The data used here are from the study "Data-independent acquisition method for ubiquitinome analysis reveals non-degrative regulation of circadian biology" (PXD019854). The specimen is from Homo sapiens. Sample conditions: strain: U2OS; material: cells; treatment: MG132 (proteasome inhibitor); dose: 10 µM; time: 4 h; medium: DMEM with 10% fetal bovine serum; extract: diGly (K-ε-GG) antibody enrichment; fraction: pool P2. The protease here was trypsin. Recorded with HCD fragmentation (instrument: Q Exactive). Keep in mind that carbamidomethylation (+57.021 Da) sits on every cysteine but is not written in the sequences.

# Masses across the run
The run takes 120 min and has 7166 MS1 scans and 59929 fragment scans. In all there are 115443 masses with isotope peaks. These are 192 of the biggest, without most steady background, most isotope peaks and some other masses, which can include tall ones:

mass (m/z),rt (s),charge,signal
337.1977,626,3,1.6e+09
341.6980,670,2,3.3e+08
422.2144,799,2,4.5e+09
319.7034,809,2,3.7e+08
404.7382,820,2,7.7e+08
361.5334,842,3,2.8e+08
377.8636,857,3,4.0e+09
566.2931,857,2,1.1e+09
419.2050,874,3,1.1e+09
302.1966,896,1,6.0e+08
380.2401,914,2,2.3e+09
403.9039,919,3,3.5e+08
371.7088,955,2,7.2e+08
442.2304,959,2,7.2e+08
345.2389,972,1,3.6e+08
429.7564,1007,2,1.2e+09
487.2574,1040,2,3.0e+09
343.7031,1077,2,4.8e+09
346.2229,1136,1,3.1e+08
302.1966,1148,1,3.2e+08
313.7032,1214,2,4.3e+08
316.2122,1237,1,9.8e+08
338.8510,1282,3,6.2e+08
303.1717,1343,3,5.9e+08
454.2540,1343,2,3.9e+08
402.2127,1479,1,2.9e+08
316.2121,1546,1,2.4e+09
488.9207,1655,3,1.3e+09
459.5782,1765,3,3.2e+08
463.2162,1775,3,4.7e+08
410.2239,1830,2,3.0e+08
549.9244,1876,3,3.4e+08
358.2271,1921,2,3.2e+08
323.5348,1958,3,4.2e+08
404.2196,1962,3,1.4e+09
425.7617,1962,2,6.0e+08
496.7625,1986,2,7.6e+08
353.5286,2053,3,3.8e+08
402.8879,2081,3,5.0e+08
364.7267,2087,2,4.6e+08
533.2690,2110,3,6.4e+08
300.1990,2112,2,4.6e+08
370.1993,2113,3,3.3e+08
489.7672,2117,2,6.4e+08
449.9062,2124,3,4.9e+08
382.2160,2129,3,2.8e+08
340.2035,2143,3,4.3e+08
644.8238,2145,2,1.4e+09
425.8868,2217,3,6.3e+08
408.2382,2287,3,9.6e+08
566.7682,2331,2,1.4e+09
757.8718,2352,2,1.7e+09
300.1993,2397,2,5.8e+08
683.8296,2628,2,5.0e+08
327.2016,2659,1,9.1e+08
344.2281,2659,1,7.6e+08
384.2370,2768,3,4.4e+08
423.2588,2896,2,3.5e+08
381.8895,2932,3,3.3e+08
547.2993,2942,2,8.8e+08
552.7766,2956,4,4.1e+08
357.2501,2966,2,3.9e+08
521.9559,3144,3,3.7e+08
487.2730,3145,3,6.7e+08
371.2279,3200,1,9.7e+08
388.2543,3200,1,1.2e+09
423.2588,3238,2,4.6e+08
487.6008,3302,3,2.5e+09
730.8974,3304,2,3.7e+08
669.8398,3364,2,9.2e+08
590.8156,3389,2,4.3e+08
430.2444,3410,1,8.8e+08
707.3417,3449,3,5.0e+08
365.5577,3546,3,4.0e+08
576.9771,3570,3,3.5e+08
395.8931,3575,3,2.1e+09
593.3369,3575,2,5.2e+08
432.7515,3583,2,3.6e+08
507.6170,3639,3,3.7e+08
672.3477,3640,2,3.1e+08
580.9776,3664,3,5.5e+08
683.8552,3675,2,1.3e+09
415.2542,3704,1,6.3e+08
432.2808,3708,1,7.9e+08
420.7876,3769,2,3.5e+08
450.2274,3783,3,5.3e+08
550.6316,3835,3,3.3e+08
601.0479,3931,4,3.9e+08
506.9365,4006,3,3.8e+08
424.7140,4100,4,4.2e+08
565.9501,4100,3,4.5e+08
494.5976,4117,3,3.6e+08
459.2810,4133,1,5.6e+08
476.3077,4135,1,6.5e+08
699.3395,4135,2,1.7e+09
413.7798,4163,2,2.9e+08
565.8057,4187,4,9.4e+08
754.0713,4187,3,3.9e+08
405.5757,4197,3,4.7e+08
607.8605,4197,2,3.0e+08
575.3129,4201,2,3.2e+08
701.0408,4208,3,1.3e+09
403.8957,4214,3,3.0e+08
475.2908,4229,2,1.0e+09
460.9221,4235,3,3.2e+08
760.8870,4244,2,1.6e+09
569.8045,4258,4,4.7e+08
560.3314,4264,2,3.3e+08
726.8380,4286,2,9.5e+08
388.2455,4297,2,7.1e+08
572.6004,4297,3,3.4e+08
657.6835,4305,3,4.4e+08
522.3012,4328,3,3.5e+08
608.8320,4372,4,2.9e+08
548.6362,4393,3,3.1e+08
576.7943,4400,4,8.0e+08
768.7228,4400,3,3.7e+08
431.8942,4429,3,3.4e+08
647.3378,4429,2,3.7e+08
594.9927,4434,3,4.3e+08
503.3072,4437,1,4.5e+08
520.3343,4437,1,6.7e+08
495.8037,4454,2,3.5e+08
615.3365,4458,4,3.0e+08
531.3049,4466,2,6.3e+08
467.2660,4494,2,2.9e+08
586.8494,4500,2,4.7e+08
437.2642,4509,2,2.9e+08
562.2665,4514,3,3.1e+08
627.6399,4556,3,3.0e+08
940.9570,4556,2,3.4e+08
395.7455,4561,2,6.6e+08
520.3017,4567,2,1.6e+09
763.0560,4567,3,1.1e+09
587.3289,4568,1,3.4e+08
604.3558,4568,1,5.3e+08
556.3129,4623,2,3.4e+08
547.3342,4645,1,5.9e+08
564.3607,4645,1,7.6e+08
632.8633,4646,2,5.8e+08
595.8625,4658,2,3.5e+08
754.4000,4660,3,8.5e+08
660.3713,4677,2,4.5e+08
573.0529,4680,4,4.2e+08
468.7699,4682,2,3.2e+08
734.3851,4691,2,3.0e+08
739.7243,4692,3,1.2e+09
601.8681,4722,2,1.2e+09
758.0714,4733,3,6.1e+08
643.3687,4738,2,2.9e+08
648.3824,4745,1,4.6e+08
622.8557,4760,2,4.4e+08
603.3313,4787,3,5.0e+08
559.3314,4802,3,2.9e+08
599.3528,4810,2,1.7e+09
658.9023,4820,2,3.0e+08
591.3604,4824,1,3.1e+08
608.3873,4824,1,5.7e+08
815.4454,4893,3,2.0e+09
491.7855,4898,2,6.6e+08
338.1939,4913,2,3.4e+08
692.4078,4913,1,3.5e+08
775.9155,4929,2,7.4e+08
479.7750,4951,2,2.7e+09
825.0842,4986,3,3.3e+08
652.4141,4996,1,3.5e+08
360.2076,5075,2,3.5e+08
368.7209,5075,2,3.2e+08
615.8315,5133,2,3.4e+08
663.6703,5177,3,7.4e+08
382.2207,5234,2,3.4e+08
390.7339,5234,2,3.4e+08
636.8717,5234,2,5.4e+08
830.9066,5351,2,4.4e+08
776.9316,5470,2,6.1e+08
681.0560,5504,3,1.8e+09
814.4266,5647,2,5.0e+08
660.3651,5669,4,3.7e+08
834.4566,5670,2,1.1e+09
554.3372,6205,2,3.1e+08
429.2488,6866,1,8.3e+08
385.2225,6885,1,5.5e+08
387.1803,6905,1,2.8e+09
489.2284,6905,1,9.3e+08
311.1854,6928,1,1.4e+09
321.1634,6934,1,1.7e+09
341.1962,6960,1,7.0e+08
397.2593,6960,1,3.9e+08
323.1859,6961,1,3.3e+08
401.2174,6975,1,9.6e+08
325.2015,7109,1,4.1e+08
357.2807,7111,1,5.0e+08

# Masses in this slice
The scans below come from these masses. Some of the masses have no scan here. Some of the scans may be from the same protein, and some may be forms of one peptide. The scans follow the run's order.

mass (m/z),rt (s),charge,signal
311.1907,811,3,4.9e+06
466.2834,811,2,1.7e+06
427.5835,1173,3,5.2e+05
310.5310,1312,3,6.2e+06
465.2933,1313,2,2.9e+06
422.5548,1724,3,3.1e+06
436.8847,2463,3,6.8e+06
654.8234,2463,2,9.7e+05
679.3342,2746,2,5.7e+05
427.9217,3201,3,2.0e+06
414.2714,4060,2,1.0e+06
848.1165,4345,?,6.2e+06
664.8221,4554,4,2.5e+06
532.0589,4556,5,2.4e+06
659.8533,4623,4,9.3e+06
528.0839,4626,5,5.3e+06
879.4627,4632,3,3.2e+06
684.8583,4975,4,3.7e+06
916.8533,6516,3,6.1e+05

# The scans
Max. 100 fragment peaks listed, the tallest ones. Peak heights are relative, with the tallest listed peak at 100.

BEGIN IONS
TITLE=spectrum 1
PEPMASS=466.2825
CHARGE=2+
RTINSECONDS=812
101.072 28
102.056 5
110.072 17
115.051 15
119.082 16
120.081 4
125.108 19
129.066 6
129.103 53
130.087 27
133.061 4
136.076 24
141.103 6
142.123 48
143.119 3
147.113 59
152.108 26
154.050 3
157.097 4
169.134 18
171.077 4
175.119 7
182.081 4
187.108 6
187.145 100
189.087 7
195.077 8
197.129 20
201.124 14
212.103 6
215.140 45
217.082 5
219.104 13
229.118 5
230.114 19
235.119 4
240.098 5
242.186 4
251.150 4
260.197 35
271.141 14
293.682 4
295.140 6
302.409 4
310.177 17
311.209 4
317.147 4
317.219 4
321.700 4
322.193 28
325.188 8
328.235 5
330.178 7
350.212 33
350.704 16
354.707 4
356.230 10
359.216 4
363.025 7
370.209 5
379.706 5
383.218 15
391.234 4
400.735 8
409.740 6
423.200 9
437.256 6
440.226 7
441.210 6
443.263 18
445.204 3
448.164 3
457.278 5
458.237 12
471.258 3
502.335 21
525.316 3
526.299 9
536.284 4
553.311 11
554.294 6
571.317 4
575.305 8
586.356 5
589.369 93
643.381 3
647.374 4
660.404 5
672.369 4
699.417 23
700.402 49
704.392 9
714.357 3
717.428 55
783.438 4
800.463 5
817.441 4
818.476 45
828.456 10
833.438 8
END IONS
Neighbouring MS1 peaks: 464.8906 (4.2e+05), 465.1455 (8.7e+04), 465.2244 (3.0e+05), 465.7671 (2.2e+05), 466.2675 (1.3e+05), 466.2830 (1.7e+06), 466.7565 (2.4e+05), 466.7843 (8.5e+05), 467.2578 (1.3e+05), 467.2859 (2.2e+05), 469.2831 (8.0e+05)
Possible identities: {"LTQSK[+114.0429]IK": "very likely"}
Ions assigned:
- y1, 147.113
- y2, 260.197
- y3, 502.335
- y4, 589.369
- y5, 717.428
- y5++, 359.216
- y6, 818.476
- y6++, 409.740
- b2, 215.140
- b5, 672.369
- y1-H2O, 129.103
- y1-NH3, 130.087
- y2-H2O, 242.186
- y5-H2O, 699.417
- y5-NH3, 700.402
- y5-H2O++, 350.212
- y5-NH3++, 350.704
- y6-H2O, 800.463
- y6-H2O++, 400.735
- b2-H2O, 197.129
- b3-H2O, 325.188
- a2, 187.145
- precursor-H2O++, 457.278
- int TQ-H2O, 212.103
- int TQ, 230.114
- int TQS, 317.147
- int K[+114.0429]I-CO, 328.235
- int SK[+114.0429], 330.178
- int K[+114.0429]I, 356.230
- int QSK[+114.0429]-H2O, 440.226
- int SK[+114.0429]I, 443.263
- int QSK[+114.0429], 458.237
- imm Q, 101.072

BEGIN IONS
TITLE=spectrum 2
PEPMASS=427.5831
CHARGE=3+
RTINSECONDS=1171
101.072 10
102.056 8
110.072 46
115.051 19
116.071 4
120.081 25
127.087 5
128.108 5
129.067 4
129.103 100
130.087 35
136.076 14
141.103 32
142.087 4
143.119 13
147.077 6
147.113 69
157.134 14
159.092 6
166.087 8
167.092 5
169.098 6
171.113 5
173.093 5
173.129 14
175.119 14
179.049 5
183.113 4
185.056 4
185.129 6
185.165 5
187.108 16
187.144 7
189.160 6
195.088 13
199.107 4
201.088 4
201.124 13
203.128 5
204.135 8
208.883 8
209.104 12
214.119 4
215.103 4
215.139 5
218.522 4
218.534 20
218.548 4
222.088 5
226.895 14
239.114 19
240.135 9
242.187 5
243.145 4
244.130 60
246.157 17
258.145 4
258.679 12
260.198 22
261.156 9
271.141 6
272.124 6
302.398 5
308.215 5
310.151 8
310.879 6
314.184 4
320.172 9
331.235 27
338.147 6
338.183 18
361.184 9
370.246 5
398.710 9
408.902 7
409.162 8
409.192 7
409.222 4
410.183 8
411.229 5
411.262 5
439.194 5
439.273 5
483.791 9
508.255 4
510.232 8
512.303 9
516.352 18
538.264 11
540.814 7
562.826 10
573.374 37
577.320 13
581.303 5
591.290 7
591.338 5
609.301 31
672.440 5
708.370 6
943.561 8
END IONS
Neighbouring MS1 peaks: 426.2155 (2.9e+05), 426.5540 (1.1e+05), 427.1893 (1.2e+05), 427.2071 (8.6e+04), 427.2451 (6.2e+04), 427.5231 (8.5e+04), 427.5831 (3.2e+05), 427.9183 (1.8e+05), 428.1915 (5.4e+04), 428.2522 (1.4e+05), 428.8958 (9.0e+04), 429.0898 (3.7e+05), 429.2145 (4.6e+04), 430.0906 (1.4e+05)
Possible identities: {"VTHAEAVK[+114.0429]ALK": "near certain"}
Ions assigned:
- y1, 147.113
- y2, 260.198
- y3, 331.235
- y4, 573.374
- y5, 672.440
- y8, 943.561
- y9++, 540.814
- y10++, 591.338
- b2, 201.124
- b3, 338.183
- b4, 409.222
- b5, 538.264
- b6, 609.301
- b7, 708.370
- y1-H2O, 129.103
- y1-NH3, 130.087
- y2-H2O, 242.187
- b2-H2O, 183.113
- b3-H2O, 320.172
- b6-H2O, 591.290
- a2, 173.129
- a6, 581.303
- int AEA, 272.124
- int THA, 310.151
- int HAE, 338.147
- int THAE, 439.194
- imm E, 102.056
- imm H, 110.072

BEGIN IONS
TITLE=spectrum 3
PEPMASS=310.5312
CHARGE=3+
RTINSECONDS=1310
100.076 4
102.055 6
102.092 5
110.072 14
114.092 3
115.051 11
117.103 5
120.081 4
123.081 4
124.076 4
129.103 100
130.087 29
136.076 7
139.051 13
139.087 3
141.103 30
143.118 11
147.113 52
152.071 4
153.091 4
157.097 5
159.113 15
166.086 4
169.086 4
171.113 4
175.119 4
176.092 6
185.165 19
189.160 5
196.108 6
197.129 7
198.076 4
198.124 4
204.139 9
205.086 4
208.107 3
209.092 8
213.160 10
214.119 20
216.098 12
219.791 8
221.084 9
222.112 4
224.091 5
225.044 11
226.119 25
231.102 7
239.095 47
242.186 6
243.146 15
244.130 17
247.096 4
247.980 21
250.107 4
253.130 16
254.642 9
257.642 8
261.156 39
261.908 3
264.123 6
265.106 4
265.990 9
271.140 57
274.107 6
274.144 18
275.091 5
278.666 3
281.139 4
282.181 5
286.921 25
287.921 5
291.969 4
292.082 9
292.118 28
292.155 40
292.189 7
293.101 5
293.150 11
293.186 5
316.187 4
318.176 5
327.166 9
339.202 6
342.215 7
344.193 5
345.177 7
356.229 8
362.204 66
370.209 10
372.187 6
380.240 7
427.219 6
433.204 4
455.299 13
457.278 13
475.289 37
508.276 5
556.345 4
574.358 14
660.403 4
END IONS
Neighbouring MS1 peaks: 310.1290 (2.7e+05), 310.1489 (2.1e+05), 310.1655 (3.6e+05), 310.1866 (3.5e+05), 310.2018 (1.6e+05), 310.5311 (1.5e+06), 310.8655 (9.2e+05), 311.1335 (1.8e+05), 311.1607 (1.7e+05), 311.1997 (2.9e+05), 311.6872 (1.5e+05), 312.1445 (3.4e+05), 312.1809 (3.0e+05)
Possible identities: {"LK[+114.0429]VLTNK": "near certain"}
Ions assigned:
- y1, 147.113
- y2, 261.156
- y3, 362.204
- y4, 475.289
- y5, 574.358
- b2, 356.229
- b3, 455.299
- y1-H2O, 129.103
- y1-NH3, 130.087
- y2-H2O, 243.146
- y2-NH3, 244.130
- y3-H2O, 344.193
- y3-NH3, 345.177
- y4-H2O, 457.278
- y5-H2O, 556.345
- b2-NH3, 339.202

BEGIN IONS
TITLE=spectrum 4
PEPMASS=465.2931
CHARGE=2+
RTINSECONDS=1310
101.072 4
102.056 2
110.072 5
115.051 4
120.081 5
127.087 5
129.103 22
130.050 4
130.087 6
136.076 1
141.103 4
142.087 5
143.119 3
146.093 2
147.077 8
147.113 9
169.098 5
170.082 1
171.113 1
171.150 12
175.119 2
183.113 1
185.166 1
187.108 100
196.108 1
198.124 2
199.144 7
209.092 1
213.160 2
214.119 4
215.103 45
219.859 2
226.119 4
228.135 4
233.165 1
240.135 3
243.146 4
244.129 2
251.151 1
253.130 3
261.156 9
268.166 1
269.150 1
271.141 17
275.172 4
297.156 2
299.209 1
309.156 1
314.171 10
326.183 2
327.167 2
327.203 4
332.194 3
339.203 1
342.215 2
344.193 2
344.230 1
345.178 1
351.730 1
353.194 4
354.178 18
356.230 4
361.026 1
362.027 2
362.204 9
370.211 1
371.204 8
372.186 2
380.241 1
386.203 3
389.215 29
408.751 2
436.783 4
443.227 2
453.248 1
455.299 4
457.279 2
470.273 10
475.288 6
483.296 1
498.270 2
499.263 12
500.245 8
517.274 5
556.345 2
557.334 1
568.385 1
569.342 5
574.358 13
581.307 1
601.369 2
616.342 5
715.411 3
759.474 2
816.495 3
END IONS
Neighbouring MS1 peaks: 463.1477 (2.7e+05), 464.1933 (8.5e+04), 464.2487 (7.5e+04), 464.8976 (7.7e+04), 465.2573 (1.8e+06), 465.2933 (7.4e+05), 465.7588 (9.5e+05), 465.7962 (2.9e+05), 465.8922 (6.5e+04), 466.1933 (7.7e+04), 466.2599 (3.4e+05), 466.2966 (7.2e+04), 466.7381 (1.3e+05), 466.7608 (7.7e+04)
The same neutral mass as scan 3, in a different charge state and at about the same time. Recurring here: that scan's b2, b3, y1, y2, y3, y4 and y5.
Possible identities: {"LK[+114.0429]VLTNK": "very likely"}
Ions assigned:
- y1, 147.113
- y2, 261.156
- y3, 362.204
- y4, 475.288
- y5, 574.358
- y6, 816.495
- y6++, 408.751
- b2, 356.230
- b3, 455.299
- b4, 568.385
- y1-H2O, 129.103
- y1-NH3, 130.087
- y2-H2O, 243.146
- y2-NH3, 244.129
- y3-H2O, 344.193
- y3-NH3, 345.178
- y4-H2O, 457.279
- y5-H2O, 556.345
- y5-NH3, 557.334
- b2-NH3, 339.203

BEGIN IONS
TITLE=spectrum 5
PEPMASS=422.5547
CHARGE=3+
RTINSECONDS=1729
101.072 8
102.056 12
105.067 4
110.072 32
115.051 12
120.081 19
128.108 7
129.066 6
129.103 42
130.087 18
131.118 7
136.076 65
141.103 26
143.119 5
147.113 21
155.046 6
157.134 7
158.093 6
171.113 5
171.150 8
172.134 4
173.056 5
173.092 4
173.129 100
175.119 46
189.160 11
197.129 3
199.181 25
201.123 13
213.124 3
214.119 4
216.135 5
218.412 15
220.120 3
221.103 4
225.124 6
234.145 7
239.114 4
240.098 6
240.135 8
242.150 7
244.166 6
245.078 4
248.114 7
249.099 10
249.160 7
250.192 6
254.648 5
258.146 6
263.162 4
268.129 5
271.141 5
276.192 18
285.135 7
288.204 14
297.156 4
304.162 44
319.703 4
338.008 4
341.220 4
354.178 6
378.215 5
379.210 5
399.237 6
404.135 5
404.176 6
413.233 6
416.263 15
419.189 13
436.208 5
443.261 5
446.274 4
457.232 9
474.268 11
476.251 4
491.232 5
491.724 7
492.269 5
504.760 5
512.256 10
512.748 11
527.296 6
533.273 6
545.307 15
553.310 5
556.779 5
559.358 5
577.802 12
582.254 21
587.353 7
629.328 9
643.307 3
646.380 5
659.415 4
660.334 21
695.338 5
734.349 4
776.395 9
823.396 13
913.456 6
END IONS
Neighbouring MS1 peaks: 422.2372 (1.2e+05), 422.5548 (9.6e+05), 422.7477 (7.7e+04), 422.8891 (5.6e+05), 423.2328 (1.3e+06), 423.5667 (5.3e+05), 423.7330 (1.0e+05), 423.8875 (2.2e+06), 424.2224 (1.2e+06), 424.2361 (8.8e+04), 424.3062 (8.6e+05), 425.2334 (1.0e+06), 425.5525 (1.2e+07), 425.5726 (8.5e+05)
Possible identities: {"SIK[+114.0429]YDEQIR": "near certain"}
Ions assigned:
- y1, 175.119
- y2, 288.204
- y3, 416.263
- y4, 545.307
- y5, 660.334
- y6, 823.396
- y7++, 533.273
- b2, 201.123
- b3, 443.261
- y1-NH3, 158.093
- y3-NH3, 399.237
- y4-H2O, 527.296
- y5-NH3, 643.307
- a2, 173.129
- imm Q, 101.072
- imm E, 102.056
- imm Y, 136.076

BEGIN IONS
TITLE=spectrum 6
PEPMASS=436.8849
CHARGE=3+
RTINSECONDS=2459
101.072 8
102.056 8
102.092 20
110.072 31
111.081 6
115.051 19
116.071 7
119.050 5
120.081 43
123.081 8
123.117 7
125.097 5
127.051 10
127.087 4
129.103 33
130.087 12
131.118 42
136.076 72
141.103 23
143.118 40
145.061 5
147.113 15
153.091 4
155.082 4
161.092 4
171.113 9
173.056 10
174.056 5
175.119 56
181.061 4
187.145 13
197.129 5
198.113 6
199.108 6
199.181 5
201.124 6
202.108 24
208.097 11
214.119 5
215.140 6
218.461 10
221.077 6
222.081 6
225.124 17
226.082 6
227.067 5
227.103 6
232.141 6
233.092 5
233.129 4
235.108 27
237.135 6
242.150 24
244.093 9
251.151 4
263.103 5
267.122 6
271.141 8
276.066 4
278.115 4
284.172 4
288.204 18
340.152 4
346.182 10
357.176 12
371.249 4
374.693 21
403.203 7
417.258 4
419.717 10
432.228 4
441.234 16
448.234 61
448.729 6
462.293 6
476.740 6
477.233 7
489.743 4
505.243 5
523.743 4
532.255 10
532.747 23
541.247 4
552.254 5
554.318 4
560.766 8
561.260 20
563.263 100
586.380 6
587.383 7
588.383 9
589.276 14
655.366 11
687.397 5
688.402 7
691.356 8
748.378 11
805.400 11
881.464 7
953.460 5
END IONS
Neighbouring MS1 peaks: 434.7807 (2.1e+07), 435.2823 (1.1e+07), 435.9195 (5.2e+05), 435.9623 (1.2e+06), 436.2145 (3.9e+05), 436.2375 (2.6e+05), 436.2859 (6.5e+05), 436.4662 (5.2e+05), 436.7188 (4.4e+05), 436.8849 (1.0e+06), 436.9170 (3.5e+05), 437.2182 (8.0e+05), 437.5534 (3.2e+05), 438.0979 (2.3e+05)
Possible identities: {"LQDFK[+114.0429]DCIR": "near certain"}
Ions assigned:
- y1, 175.119
- y2, 288.204
- y3, 448.234
- y4, 563.263
- y5, 805.400
- y5++, 403.203
- y6++, 476.740
- b2, 242.150
- b3, 357.176
- y8-H2O++, 589.276
- b2-NH3, 225.124
- b3-NH3, 340.152
- int DFK[+114.0429], 505.243
- imm Q, 101.072
- imm F, 120.081

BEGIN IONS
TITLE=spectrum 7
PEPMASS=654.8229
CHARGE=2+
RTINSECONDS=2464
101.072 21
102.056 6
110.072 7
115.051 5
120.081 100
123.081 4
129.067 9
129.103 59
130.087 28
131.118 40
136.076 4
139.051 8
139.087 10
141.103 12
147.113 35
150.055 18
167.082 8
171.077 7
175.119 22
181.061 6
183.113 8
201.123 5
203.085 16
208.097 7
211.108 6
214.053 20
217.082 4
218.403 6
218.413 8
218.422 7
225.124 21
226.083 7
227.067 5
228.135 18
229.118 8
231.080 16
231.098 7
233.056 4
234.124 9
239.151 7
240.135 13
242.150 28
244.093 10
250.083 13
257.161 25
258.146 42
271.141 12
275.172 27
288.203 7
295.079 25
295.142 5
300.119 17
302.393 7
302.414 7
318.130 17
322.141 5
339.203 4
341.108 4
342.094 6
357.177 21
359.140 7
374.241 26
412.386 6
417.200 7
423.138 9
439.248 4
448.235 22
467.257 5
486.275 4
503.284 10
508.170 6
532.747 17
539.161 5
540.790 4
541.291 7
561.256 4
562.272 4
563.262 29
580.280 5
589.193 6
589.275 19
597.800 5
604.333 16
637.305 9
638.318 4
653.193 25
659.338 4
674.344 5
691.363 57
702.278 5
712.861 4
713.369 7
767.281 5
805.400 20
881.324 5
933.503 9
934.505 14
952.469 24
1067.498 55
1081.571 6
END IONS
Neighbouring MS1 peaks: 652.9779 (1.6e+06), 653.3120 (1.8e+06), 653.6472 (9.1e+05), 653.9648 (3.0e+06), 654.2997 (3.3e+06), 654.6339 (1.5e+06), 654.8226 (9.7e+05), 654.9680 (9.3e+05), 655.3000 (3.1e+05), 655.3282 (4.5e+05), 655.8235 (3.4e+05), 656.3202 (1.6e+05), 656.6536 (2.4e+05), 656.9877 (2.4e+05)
Same neutral mass as scan 6, in a different charge state and at about the same time. The peaks in common include scan 6's b2, b3, y1, y2, y3, y4 and y5.
Possible identities: {"LQDFK[+114.0429]DCIR": "near certain"}
Ions assigned:
- y1, 175.119
- y2, 288.203
- y3, 448.235
- y4, 563.262
- y5, 805.400
- y6, 952.469
- y7, 1067.498
- b2, 242.150
- b3, 357.177
- y8-H2O++, 589.275
- b2-NH3, 225.124
- imm Q, 101.072
- imm F, 120.081

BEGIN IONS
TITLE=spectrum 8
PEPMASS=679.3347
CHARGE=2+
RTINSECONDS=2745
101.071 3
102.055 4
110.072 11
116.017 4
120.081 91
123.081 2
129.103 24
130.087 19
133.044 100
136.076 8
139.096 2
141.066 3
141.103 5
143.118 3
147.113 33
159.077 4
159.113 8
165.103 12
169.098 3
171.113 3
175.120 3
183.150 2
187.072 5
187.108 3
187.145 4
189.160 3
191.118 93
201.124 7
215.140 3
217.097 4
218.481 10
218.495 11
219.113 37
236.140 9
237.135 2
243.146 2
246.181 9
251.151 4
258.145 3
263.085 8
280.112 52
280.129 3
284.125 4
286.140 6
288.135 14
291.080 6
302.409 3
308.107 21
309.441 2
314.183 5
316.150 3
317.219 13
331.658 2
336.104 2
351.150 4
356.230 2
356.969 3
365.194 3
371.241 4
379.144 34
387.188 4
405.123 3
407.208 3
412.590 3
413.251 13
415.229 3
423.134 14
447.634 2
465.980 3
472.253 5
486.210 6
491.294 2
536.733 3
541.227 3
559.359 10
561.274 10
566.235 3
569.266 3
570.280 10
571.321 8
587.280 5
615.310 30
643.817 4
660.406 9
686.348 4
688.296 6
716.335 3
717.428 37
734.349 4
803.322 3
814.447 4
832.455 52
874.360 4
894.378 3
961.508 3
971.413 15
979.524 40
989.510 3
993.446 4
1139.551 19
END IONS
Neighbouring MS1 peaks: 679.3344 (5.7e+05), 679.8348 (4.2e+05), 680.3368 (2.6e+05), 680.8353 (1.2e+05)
Possible identities: {"AFCFDGTK[+114.0429]AVK": "near certain"}
Ions assigned:
- y1, 147.113
- y2, 246.181
- y3, 317.219
- y4, 559.359
- y5, 660.406
- y6, 717.428
- y7, 832.455
- y8, 979.524
- y9, 1139.551
- y9++, 570.280
- y10++, 643.817
- b2, 219.113
- b3, 379.144
- y1-H2O, 129.103
- y1-NH3, 130.087
- y7-H2O, 814.447
- y8-H2O, 961.508
- y9-H2O++, 561.274
- a2, 191.118
- a3, 351.150
- int GT-H2O, 141.066
- int AV-CO, 143.118
- int GT, 159.077
- int AV, 171.113
- int FC-CO, 280.112
- int FC, 308.107
- int K[+114.0429]A, 314.183
- int K[+114.0429]AV, 413.251
- int TK[+114.0429]A, 415.229
- int CFD, 423.134
- int GTK[+114.0429]A, 472.253
- imm F, 120.081
- imm C(cam), 133.044

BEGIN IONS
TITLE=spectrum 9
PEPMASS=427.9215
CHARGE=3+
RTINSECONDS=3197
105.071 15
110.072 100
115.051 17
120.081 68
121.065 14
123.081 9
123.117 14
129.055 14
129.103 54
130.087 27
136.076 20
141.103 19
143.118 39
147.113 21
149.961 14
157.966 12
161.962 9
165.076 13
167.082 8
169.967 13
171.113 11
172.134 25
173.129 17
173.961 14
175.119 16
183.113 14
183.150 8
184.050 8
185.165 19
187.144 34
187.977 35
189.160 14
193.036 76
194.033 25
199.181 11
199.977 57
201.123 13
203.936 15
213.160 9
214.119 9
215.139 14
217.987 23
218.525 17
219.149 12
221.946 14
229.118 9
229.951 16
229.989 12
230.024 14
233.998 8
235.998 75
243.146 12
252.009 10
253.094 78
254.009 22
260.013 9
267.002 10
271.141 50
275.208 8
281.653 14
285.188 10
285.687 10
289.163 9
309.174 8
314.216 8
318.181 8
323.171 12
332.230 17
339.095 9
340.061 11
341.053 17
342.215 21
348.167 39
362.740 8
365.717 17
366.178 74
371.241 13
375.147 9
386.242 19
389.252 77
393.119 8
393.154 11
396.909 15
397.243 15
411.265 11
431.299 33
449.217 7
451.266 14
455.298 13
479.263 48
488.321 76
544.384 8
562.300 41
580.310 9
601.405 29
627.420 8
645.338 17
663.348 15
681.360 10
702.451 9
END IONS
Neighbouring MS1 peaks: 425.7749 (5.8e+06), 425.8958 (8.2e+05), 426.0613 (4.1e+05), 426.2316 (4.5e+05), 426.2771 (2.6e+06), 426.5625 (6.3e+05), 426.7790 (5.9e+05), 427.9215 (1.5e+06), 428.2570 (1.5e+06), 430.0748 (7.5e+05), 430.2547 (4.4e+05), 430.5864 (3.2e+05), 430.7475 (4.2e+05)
Possible identities: {"HDLLTTLVK[+114.0429]K": "near certain"}
Ions assigned:
- y1, 147.113
- y2, 389.252
- y3, 488.321
- y4, 601.405
- y5, 702.451
- b2, 253.094
- b3, 366.178
- b4, 479.263
- b5, 580.310
- b6, 681.360
- y1-H2O, 129.103
- y1-NH3, 130.087
- y2-H2O, 371.241
- b3-H2O, 348.167
- b5-H2O, 562.300
- b5-H2O++, 281.653
- b6-H2O, 663.348
- a4, 451.266
- int LVK[+114.0429], 455.298
- imm H, 110.072

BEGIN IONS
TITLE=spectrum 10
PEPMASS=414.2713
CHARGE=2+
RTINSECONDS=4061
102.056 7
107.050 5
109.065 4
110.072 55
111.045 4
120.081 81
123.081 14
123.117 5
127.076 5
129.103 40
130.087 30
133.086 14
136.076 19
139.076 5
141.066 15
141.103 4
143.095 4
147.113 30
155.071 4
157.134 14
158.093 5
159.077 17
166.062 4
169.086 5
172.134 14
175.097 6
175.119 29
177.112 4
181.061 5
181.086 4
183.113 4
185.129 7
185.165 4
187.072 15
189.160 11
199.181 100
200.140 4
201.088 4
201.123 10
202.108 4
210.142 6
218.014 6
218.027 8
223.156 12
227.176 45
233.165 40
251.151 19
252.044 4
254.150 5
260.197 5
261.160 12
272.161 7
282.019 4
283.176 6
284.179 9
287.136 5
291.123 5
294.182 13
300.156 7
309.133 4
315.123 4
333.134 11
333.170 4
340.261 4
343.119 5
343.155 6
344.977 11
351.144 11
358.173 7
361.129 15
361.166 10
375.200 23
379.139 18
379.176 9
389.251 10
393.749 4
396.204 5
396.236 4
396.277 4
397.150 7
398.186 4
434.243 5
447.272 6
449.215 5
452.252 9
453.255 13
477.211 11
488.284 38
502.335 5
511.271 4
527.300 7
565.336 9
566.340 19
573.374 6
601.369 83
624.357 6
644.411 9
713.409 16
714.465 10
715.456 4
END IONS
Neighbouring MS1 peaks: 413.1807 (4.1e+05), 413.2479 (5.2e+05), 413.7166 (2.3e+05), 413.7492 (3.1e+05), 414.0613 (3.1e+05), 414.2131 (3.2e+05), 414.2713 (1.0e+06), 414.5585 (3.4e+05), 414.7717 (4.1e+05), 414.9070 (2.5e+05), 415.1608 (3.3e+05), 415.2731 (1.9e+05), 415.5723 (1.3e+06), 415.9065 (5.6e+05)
Possible identities: {"LLLLAER": "likely"}
Ions assigned:
- y1, 175.119
- y3, 375.200
- y4, 488.284
- y5, 601.369
- b2, 227.176
- b3, 340.261
- y1-NH3, 158.093
- y2-NH3, 287.136
- y3-NH3, 358.173
- a2, 199.181
- imm E, 102.056

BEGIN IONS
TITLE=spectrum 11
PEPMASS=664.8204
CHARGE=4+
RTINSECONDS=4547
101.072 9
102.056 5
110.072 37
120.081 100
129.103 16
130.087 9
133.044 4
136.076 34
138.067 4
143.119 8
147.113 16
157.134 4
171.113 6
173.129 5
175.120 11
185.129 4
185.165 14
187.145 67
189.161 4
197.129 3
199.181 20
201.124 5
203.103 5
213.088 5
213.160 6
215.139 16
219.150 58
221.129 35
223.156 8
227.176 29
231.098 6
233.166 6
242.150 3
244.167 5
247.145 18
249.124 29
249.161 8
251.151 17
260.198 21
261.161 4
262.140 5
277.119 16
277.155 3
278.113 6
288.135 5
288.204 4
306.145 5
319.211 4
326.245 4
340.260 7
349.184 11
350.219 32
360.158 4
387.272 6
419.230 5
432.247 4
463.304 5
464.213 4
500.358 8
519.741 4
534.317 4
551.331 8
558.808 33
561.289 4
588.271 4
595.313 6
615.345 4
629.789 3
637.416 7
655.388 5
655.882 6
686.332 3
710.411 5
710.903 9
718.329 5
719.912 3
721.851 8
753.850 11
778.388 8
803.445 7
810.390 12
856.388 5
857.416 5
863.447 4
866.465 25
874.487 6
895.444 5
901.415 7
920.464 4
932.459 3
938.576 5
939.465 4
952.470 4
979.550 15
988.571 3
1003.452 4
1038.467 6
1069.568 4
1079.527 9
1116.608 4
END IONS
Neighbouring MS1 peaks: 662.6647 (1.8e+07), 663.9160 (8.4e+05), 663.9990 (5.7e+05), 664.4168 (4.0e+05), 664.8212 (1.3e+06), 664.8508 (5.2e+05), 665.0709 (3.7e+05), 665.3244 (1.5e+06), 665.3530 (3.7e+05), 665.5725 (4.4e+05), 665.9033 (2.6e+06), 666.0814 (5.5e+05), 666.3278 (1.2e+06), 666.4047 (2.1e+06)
Possible identities: {"FVFETENGLLALM[+15.9949]HHSNHVDSSR": "near certain"}
Ions assigned:
- y1, 175.120
- y3, 349.184
- y4, 464.213
- y8, 901.415
- y9, 1038.467
- y9++, 519.741
- y10++, 588.271
- y12++, 718.329
- y13++, 753.850
- y14++, 810.390
- y16++, 895.444
- y17++, 952.470
- b2, 247.145
- y12-CH4SO++, 686.332
- y13-CH4SO++, 721.851
- y14-CH4SO++, 778.388
- y16-CH4SO++, 863.447
- y17-CH4SO++, 920.464
- a2, 219.150
- imm E, 102.056
- imm H, 110.072
- imm F, 120.081

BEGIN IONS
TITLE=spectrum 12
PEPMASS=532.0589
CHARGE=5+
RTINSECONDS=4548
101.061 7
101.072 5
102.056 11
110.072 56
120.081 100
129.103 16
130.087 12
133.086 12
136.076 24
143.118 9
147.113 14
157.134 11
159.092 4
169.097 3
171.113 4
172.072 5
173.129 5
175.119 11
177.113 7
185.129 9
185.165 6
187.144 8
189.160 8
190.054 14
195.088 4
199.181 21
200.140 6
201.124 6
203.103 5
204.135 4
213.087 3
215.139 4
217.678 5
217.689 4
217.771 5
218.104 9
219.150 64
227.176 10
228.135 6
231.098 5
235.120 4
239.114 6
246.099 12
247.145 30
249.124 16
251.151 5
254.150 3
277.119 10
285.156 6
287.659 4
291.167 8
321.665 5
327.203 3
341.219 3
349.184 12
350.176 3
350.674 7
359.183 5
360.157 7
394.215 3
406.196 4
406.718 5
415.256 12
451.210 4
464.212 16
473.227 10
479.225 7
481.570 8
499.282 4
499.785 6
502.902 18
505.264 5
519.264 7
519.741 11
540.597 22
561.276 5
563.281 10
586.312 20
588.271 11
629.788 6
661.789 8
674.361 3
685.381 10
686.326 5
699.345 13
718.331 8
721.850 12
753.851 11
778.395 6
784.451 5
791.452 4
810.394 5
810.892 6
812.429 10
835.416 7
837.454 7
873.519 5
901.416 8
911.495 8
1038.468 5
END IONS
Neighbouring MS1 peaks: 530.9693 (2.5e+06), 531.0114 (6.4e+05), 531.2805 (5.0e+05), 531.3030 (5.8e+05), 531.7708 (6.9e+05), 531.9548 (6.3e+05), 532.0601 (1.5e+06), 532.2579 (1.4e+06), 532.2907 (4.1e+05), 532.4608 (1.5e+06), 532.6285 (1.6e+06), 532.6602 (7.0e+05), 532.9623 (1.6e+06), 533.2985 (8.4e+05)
The same neutral mass as scan 11, in a different charge state and at about the same time. Shared peaks include that scan's y4, y8, y9, y9++, y10++, y12++, y13++ and y14++.
Possible identities: {"FVFETENGLLALM[+15.9949]HHSNHVDSSR": "near certain"}
Ions assigned:
- y1, 175.119
- y3, 349.184
- y4, 464.212
- y5, 563.281
- y6++, 350.674
- y8, 901.416
- y8++, 451.210
- y9, 1038.468
- y9++, 519.741
- y10++, 588.271
- y11++, 661.789
- y12++, 718.331
- y12+++, 479.225
- y13++, 753.851
- y13+++, 502.902
- y14++, 810.394
- y14+++, 540.597
- b2, 247.145
- b3, 394.215
- y11-CH4SO++, 629.788
- y13-CH4SO++, 721.850
- y14-CH4SO++, 778.395
- a2, 219.150
- int GL-CO, 143.118
- int LA-CO, 157.134
- int GL, 171.113
- int NG, 172.072
- int LA, 185.129
- int LL-CO, 199.181
- int ET-CO, 203.103
- int ET-H2O, 213.087
- int LL, 227.176
- int ET, 231.098
- int FE-CO, 249.124
- int FE, 277.119
- int NGL, 285.156
- imm E, 102.056
- imm H, 110.072
- imm F, 120.081
- y14++ isotope, 810.892

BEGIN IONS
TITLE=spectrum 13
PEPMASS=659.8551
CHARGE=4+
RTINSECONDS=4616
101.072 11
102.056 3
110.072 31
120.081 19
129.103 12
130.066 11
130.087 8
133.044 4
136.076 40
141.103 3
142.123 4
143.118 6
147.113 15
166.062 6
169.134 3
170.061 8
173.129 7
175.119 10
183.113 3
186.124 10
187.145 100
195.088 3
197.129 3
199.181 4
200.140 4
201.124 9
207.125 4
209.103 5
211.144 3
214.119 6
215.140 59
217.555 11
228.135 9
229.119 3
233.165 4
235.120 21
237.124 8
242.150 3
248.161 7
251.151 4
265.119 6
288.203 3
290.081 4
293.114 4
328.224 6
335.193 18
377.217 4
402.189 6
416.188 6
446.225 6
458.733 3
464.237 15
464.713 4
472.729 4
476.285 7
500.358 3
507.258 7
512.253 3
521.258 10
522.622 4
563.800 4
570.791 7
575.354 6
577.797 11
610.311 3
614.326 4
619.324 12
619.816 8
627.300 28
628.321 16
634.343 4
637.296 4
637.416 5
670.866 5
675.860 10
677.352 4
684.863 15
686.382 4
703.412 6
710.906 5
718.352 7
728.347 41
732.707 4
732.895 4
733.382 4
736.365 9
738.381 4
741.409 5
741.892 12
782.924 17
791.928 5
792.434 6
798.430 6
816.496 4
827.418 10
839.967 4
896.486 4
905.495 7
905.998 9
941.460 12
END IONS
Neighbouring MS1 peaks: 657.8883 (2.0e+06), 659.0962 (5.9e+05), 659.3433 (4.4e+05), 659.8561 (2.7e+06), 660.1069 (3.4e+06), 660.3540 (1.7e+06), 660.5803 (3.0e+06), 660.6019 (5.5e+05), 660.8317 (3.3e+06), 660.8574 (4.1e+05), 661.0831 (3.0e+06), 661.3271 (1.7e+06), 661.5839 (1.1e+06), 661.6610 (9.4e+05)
Possible identities: {"TILPHGASFHGHLLTLNVTYESTK": "near certain"}
Ions assigned:
- y1, 147.113
- y2, 248.161
- y3, 335.193
- y4, 464.237
- y5, 627.300
- y6, 728.347
- y7, 827.418
- y8, 941.460
- b2, 215.140
- b3, 328.224
- b12++, 628.321
- b13++, 684.863
- b14++, 741.409
- b15++, 791.928
- b17++, 905.495
- y1-H2O, 129.103
- y1-NH3, 130.087
- y4-H2O, 446.225
- b2-H2O, 197.129
- b13-H2O++, 675.860
- b15-H2O++, 782.924
- b17-H2O++, 896.486
- a2, 187.145
- int VT-CO, 173.129
- int VT-H2O, 183.113
- int NV-CO, 186.124
- int HG, 195.088
- int LN-CO, 200.140
- int VT, 201.124
- int PH-CO, 207.125
- int LP, 211.144
- int NV, 214.119
- int LN, 228.135
- int PH, 235.120
- int TY-CO, 237.124
- int HL, 251.151
- int TY, 265.119
- int YE, 293.114
- imm E, 102.056
- imm H, 110.072
- imm F, 120.081
- imm Y, 136.076
- b15++ isotope, 792.434
- b17++ isotope, 905.998

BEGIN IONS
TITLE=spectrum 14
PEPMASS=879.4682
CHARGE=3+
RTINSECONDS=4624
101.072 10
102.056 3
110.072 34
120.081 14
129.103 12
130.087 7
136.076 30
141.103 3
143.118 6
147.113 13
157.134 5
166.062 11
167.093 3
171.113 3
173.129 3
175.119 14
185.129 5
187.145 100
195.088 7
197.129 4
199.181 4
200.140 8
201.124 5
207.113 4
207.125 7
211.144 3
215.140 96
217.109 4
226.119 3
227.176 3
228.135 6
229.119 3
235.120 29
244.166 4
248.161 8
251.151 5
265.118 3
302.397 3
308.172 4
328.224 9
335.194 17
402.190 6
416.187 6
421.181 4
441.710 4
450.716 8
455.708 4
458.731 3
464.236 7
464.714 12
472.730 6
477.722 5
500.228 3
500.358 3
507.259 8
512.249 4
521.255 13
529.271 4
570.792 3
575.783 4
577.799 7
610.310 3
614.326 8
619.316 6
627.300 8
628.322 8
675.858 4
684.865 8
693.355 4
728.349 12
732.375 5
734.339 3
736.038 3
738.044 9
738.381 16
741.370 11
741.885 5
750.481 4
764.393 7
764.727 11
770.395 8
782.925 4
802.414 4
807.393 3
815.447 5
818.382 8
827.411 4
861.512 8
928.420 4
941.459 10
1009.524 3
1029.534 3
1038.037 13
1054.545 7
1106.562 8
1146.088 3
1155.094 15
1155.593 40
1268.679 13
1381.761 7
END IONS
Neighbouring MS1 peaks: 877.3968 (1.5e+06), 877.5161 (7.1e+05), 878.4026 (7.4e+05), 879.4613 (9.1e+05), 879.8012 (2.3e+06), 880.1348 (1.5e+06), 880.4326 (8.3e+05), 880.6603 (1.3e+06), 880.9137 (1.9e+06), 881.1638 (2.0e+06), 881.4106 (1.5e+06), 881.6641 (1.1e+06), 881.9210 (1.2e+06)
The same neutral mass as scan 13, at another charge and at about the same time. The peaks in common include scan 13's y1, y2, y3, y4, y5, y6, y7 and y8.
Possible identities: {"TILPHGASFHGHLLTLNVTYESTK": "near certain"}
Ions assigned:
- y1, 147.113
- y2, 248.161
- y3, 335.194
- y4, 464.236
- y5, 627.300
- y6, 728.349
- y7, 827.411
- y8, 941.459
- y9, 1054.545
- y10, 1155.593
- y11, 1268.679
- y12, 1381.761
- y18++, 1009.524
- y19++, 1038.037
- y20++, 1106.562
- y21++, 1155.094
- y21+++, 770.395
- b2, 215.140
- b3, 328.224
- b12++, 628.322
- b13++, 684.865
- y1-H2O, 129.103
- y1-NH3, 130.087
- y21-H2O++, 1146.088
- b2-H2O, 197.129
- b12-H2O++, 619.316
- b13-H2O++, 675.858
- b15-H2O++, 782.925
- a2, 187.145
- int HG-CO, 167.093
- int VT-CO, 173.129
- int HG, 195.088
- int IL-CO, 199.181
- int LN-CO, 200.140
- int VT, 201.124
- int PH-CO, 207.125
- int LP, 211.144
- int IL, 227.176
- int LN, 228.135
- int PH, 235.120
- int HL, 251.151
- int TY, 265.118
- int GHL, 308.172
- imm E, 102.056
- imm H, 110.072
- imm F, 120.081
- imm Y, 136.076

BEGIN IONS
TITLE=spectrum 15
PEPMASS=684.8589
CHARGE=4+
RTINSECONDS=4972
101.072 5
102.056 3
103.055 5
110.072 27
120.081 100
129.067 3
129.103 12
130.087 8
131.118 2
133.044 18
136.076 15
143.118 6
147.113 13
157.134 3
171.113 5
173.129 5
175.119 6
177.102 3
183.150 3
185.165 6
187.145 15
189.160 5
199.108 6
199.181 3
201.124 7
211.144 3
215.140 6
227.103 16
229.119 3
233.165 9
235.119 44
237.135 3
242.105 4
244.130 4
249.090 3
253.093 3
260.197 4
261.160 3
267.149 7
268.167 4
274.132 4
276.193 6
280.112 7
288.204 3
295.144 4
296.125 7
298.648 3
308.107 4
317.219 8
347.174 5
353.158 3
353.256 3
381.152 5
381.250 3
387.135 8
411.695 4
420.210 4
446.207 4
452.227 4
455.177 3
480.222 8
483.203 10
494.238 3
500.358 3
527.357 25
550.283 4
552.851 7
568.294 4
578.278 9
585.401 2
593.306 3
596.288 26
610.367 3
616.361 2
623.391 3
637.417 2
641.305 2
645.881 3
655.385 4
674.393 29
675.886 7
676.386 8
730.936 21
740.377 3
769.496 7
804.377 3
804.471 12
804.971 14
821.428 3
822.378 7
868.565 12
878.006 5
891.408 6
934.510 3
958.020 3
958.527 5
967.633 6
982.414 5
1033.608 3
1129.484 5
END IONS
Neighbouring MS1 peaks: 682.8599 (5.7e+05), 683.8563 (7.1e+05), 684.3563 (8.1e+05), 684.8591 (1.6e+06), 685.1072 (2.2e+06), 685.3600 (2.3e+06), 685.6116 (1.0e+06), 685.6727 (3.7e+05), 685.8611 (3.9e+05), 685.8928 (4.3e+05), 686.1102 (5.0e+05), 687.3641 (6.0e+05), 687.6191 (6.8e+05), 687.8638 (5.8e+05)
Possible identities: {"HPTM[+15.9949]LPECFFLGADHVVK[+114.0429]PLGIK": "near certain"}
Ions assigned:
- y1, 147.113
- y2, 260.197
- y3, 317.219
- y5, 527.357
- y6, 769.496
- y7, 868.565
- y8, 967.633
- y9++, 552.851
- y10++, 610.367
- y11++, 645.881
- y12++, 674.393
- y13++, 730.936
- y14++, 804.471
- y15++, 878.006
- y16++, 958.020
- b2, 235.119
- b4, 483.203
- b4++, 242.105
- b5, 596.288
- b5++, 298.648
- b6++, 347.174
- b7, 822.378
- b7++, 411.695
- b8, 982.414
- b9, 1129.484
- y1-H2O, 129.103
- y1-NH3, 130.087
- b5-H2O, 578.278
- b7-H2O, 804.377
- a5, 568.294
- int GA-CO, 101.072
- int GA, 129.067
- int LG-CO, 143.118
- int LG, 171.113
- int LP-CO, 183.150
- int PT, 199.108
- int LP, 211.144
- int PE, 227.103
- int FL-CO, 233.165
- int HV, 237.135
- int TM[+15.9949], 249.090
- int DH, 253.093
- int FL, 261.160
- int FF-CO, 267.149
- int PLG, 268.167
- int CF-CO, 280.112
- int FF, 295.144
- int CF, 308.107
- int GADH, 381.152
- int PLGI, 381.250
- int PEC, 387.135
- int CFF, 455.177
- imm E, 102.056
- imm H, 110.072
- imm F, 120.081
- imm C(cam), 133.044
- y14++ isotope, 804.971
- y16++ isotope, 958.527

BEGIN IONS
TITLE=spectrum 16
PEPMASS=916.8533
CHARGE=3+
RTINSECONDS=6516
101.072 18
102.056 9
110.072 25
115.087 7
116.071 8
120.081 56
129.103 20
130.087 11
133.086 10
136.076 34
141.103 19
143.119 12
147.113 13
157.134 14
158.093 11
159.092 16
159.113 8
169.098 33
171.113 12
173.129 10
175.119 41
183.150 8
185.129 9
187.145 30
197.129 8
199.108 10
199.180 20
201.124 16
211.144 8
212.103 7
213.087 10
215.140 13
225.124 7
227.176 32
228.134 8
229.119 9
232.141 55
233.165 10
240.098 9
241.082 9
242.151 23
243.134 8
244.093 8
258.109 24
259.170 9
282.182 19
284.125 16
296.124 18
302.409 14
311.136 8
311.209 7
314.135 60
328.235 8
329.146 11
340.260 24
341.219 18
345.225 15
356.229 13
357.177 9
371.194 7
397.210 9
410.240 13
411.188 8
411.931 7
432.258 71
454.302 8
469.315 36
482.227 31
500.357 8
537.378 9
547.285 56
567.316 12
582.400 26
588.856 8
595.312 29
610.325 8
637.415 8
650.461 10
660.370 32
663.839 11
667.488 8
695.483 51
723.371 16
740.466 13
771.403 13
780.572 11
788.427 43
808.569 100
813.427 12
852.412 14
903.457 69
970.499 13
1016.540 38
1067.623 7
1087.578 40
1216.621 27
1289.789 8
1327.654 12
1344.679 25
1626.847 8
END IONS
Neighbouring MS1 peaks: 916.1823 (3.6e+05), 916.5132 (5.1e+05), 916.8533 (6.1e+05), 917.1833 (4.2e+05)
Possible identities: {"K[+114.0429]LLLLIPTDPAIQEALDQLDSLGR as its M+2 isotope": "near certain"}
Ions assigned:
- y1, 175.119
- y2, 232.141
- y3, 345.225
- y4, 432.258
- y5, 547.285
- y6, 660.370
- y7, 788.427
- y8, 903.457
- y9, 1016.540
- y10, 1087.578
- y11, 1216.621
- y12, 1344.679
- y15++, 813.427
- b2, 356.229
- b3, 469.315
- b4, 582.400
- b5, 695.483
- b6, 808.569
- b11, 1289.789
- y1-NH3, 158.093
- y7-NH3, 771.403
- y12-NH3, 1327.654
- y12-H2O++, 663.839
- a2, 328.235
- a5, 667.488
- a6, 780.572
- int PA-CO, 141.103
- int LG-CO, 143.119
- int AI-CO, 157.134
- int PA, 169.098
- int LG, 171.113
- int SL-CO, 173.129
- int IP-CO, 183.150
- int AI, 185.129
- int PT, 199.108
- int LL-CO, 199.180
- int SL, 201.124
- int IP, 211.144
- int DP, 213.087
- int LL, 227.176
- int LD, 229.119
- int QE-H2O, 240.098
- int IQ, 242.151
- int DQ, 244.093
- int QE, 258.109
- int PAI, 282.182
- int DPA, 284.125
- int PTD-H2O, 296.124
- int QEA-H2O, 311.136
- int PTD, 314.135
- int QEA, 329.146
- int LLL, 340.260
- int LDQ, 357.177
- int IQE, 371.194
- int DPAI, 397.210
- int PAIQ, 410.240
- int PTDP, 411.188
- int PTDPA, 482.227
- int PTDPAI, 595.312
- int PAIQEA, 610.325
- imm Q, 101.072
- imm E, 102.056

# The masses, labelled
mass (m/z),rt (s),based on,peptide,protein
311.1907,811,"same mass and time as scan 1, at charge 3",LTQSK[+114.0429]IK,CEP95
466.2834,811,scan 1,LTQSK[+114.0429]IK,CEP95
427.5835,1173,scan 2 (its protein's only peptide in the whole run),VTHAEAVK[+114.0429]ALK,WHRN (rests on one peptide)
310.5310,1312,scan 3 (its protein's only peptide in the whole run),LK[+114.0429]VLTNK,GLRX3 (rests on one peptide)
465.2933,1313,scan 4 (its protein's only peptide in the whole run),LK[+114.0429]VLTNK,GLRX3 (rests on one peptide)
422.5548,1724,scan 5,SIK[+114.0429]YDEQIR,USP24
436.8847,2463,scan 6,LQDFK[+114.0429]DCIR,CEP95
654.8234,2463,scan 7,LQDFK[+114.0429]DCIR,CEP95
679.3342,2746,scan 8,AFCFDGTK[+114.0429]AVK,NSUN6
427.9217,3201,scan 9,HDLLTTLVK[+114.0429]K,CEP95
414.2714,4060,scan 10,LLLLAER (uncertain),"USP24 (or a close relative), if the peptide is right"
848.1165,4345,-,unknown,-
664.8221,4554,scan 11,FVFETENGLLALM[+15.9949]HHSNHVDSSR,USP24
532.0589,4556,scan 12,FVFETENGLLALM[+15.9949]HHSNHVDSSR,USP24
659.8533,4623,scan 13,TILPHGASFHGHLLTLNVTYESTK,USP24
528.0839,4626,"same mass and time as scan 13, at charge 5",TILPHGASFHGHLLTLNVTYESTK,USP24
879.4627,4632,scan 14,TILPHGASFHGHLLTLNVTYESTK,USP24
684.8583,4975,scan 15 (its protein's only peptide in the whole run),HPTM[+15.9949]LPECFFLGADHVVK[+114.0429]PLGIK,FANCL (rests on one peptide)
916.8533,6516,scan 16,K[+114.0429]LLLLIPTDPAIQEALDQLDSLGR as its M+2 isotope,USP24

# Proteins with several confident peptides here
- Scans 1, 6, 7 and 9: 3 peptides of Centrosomal protein of 95 kDa (CEP95, Q96GE4). These scans cover residues 622-631, 639-647 and 651-657 of its 821 residues.
- Scans 5, 11, 12, 13, 14 and 16: 4 peptides of Ubiquitin carboxyl-terminal hydrolase 24 (USP24, Q9UPU5). These scans cover residues 947-970, 1103-1126, 1897-1905 and 2473-2495 of its 2620 residues. Scan 10 may belong here too.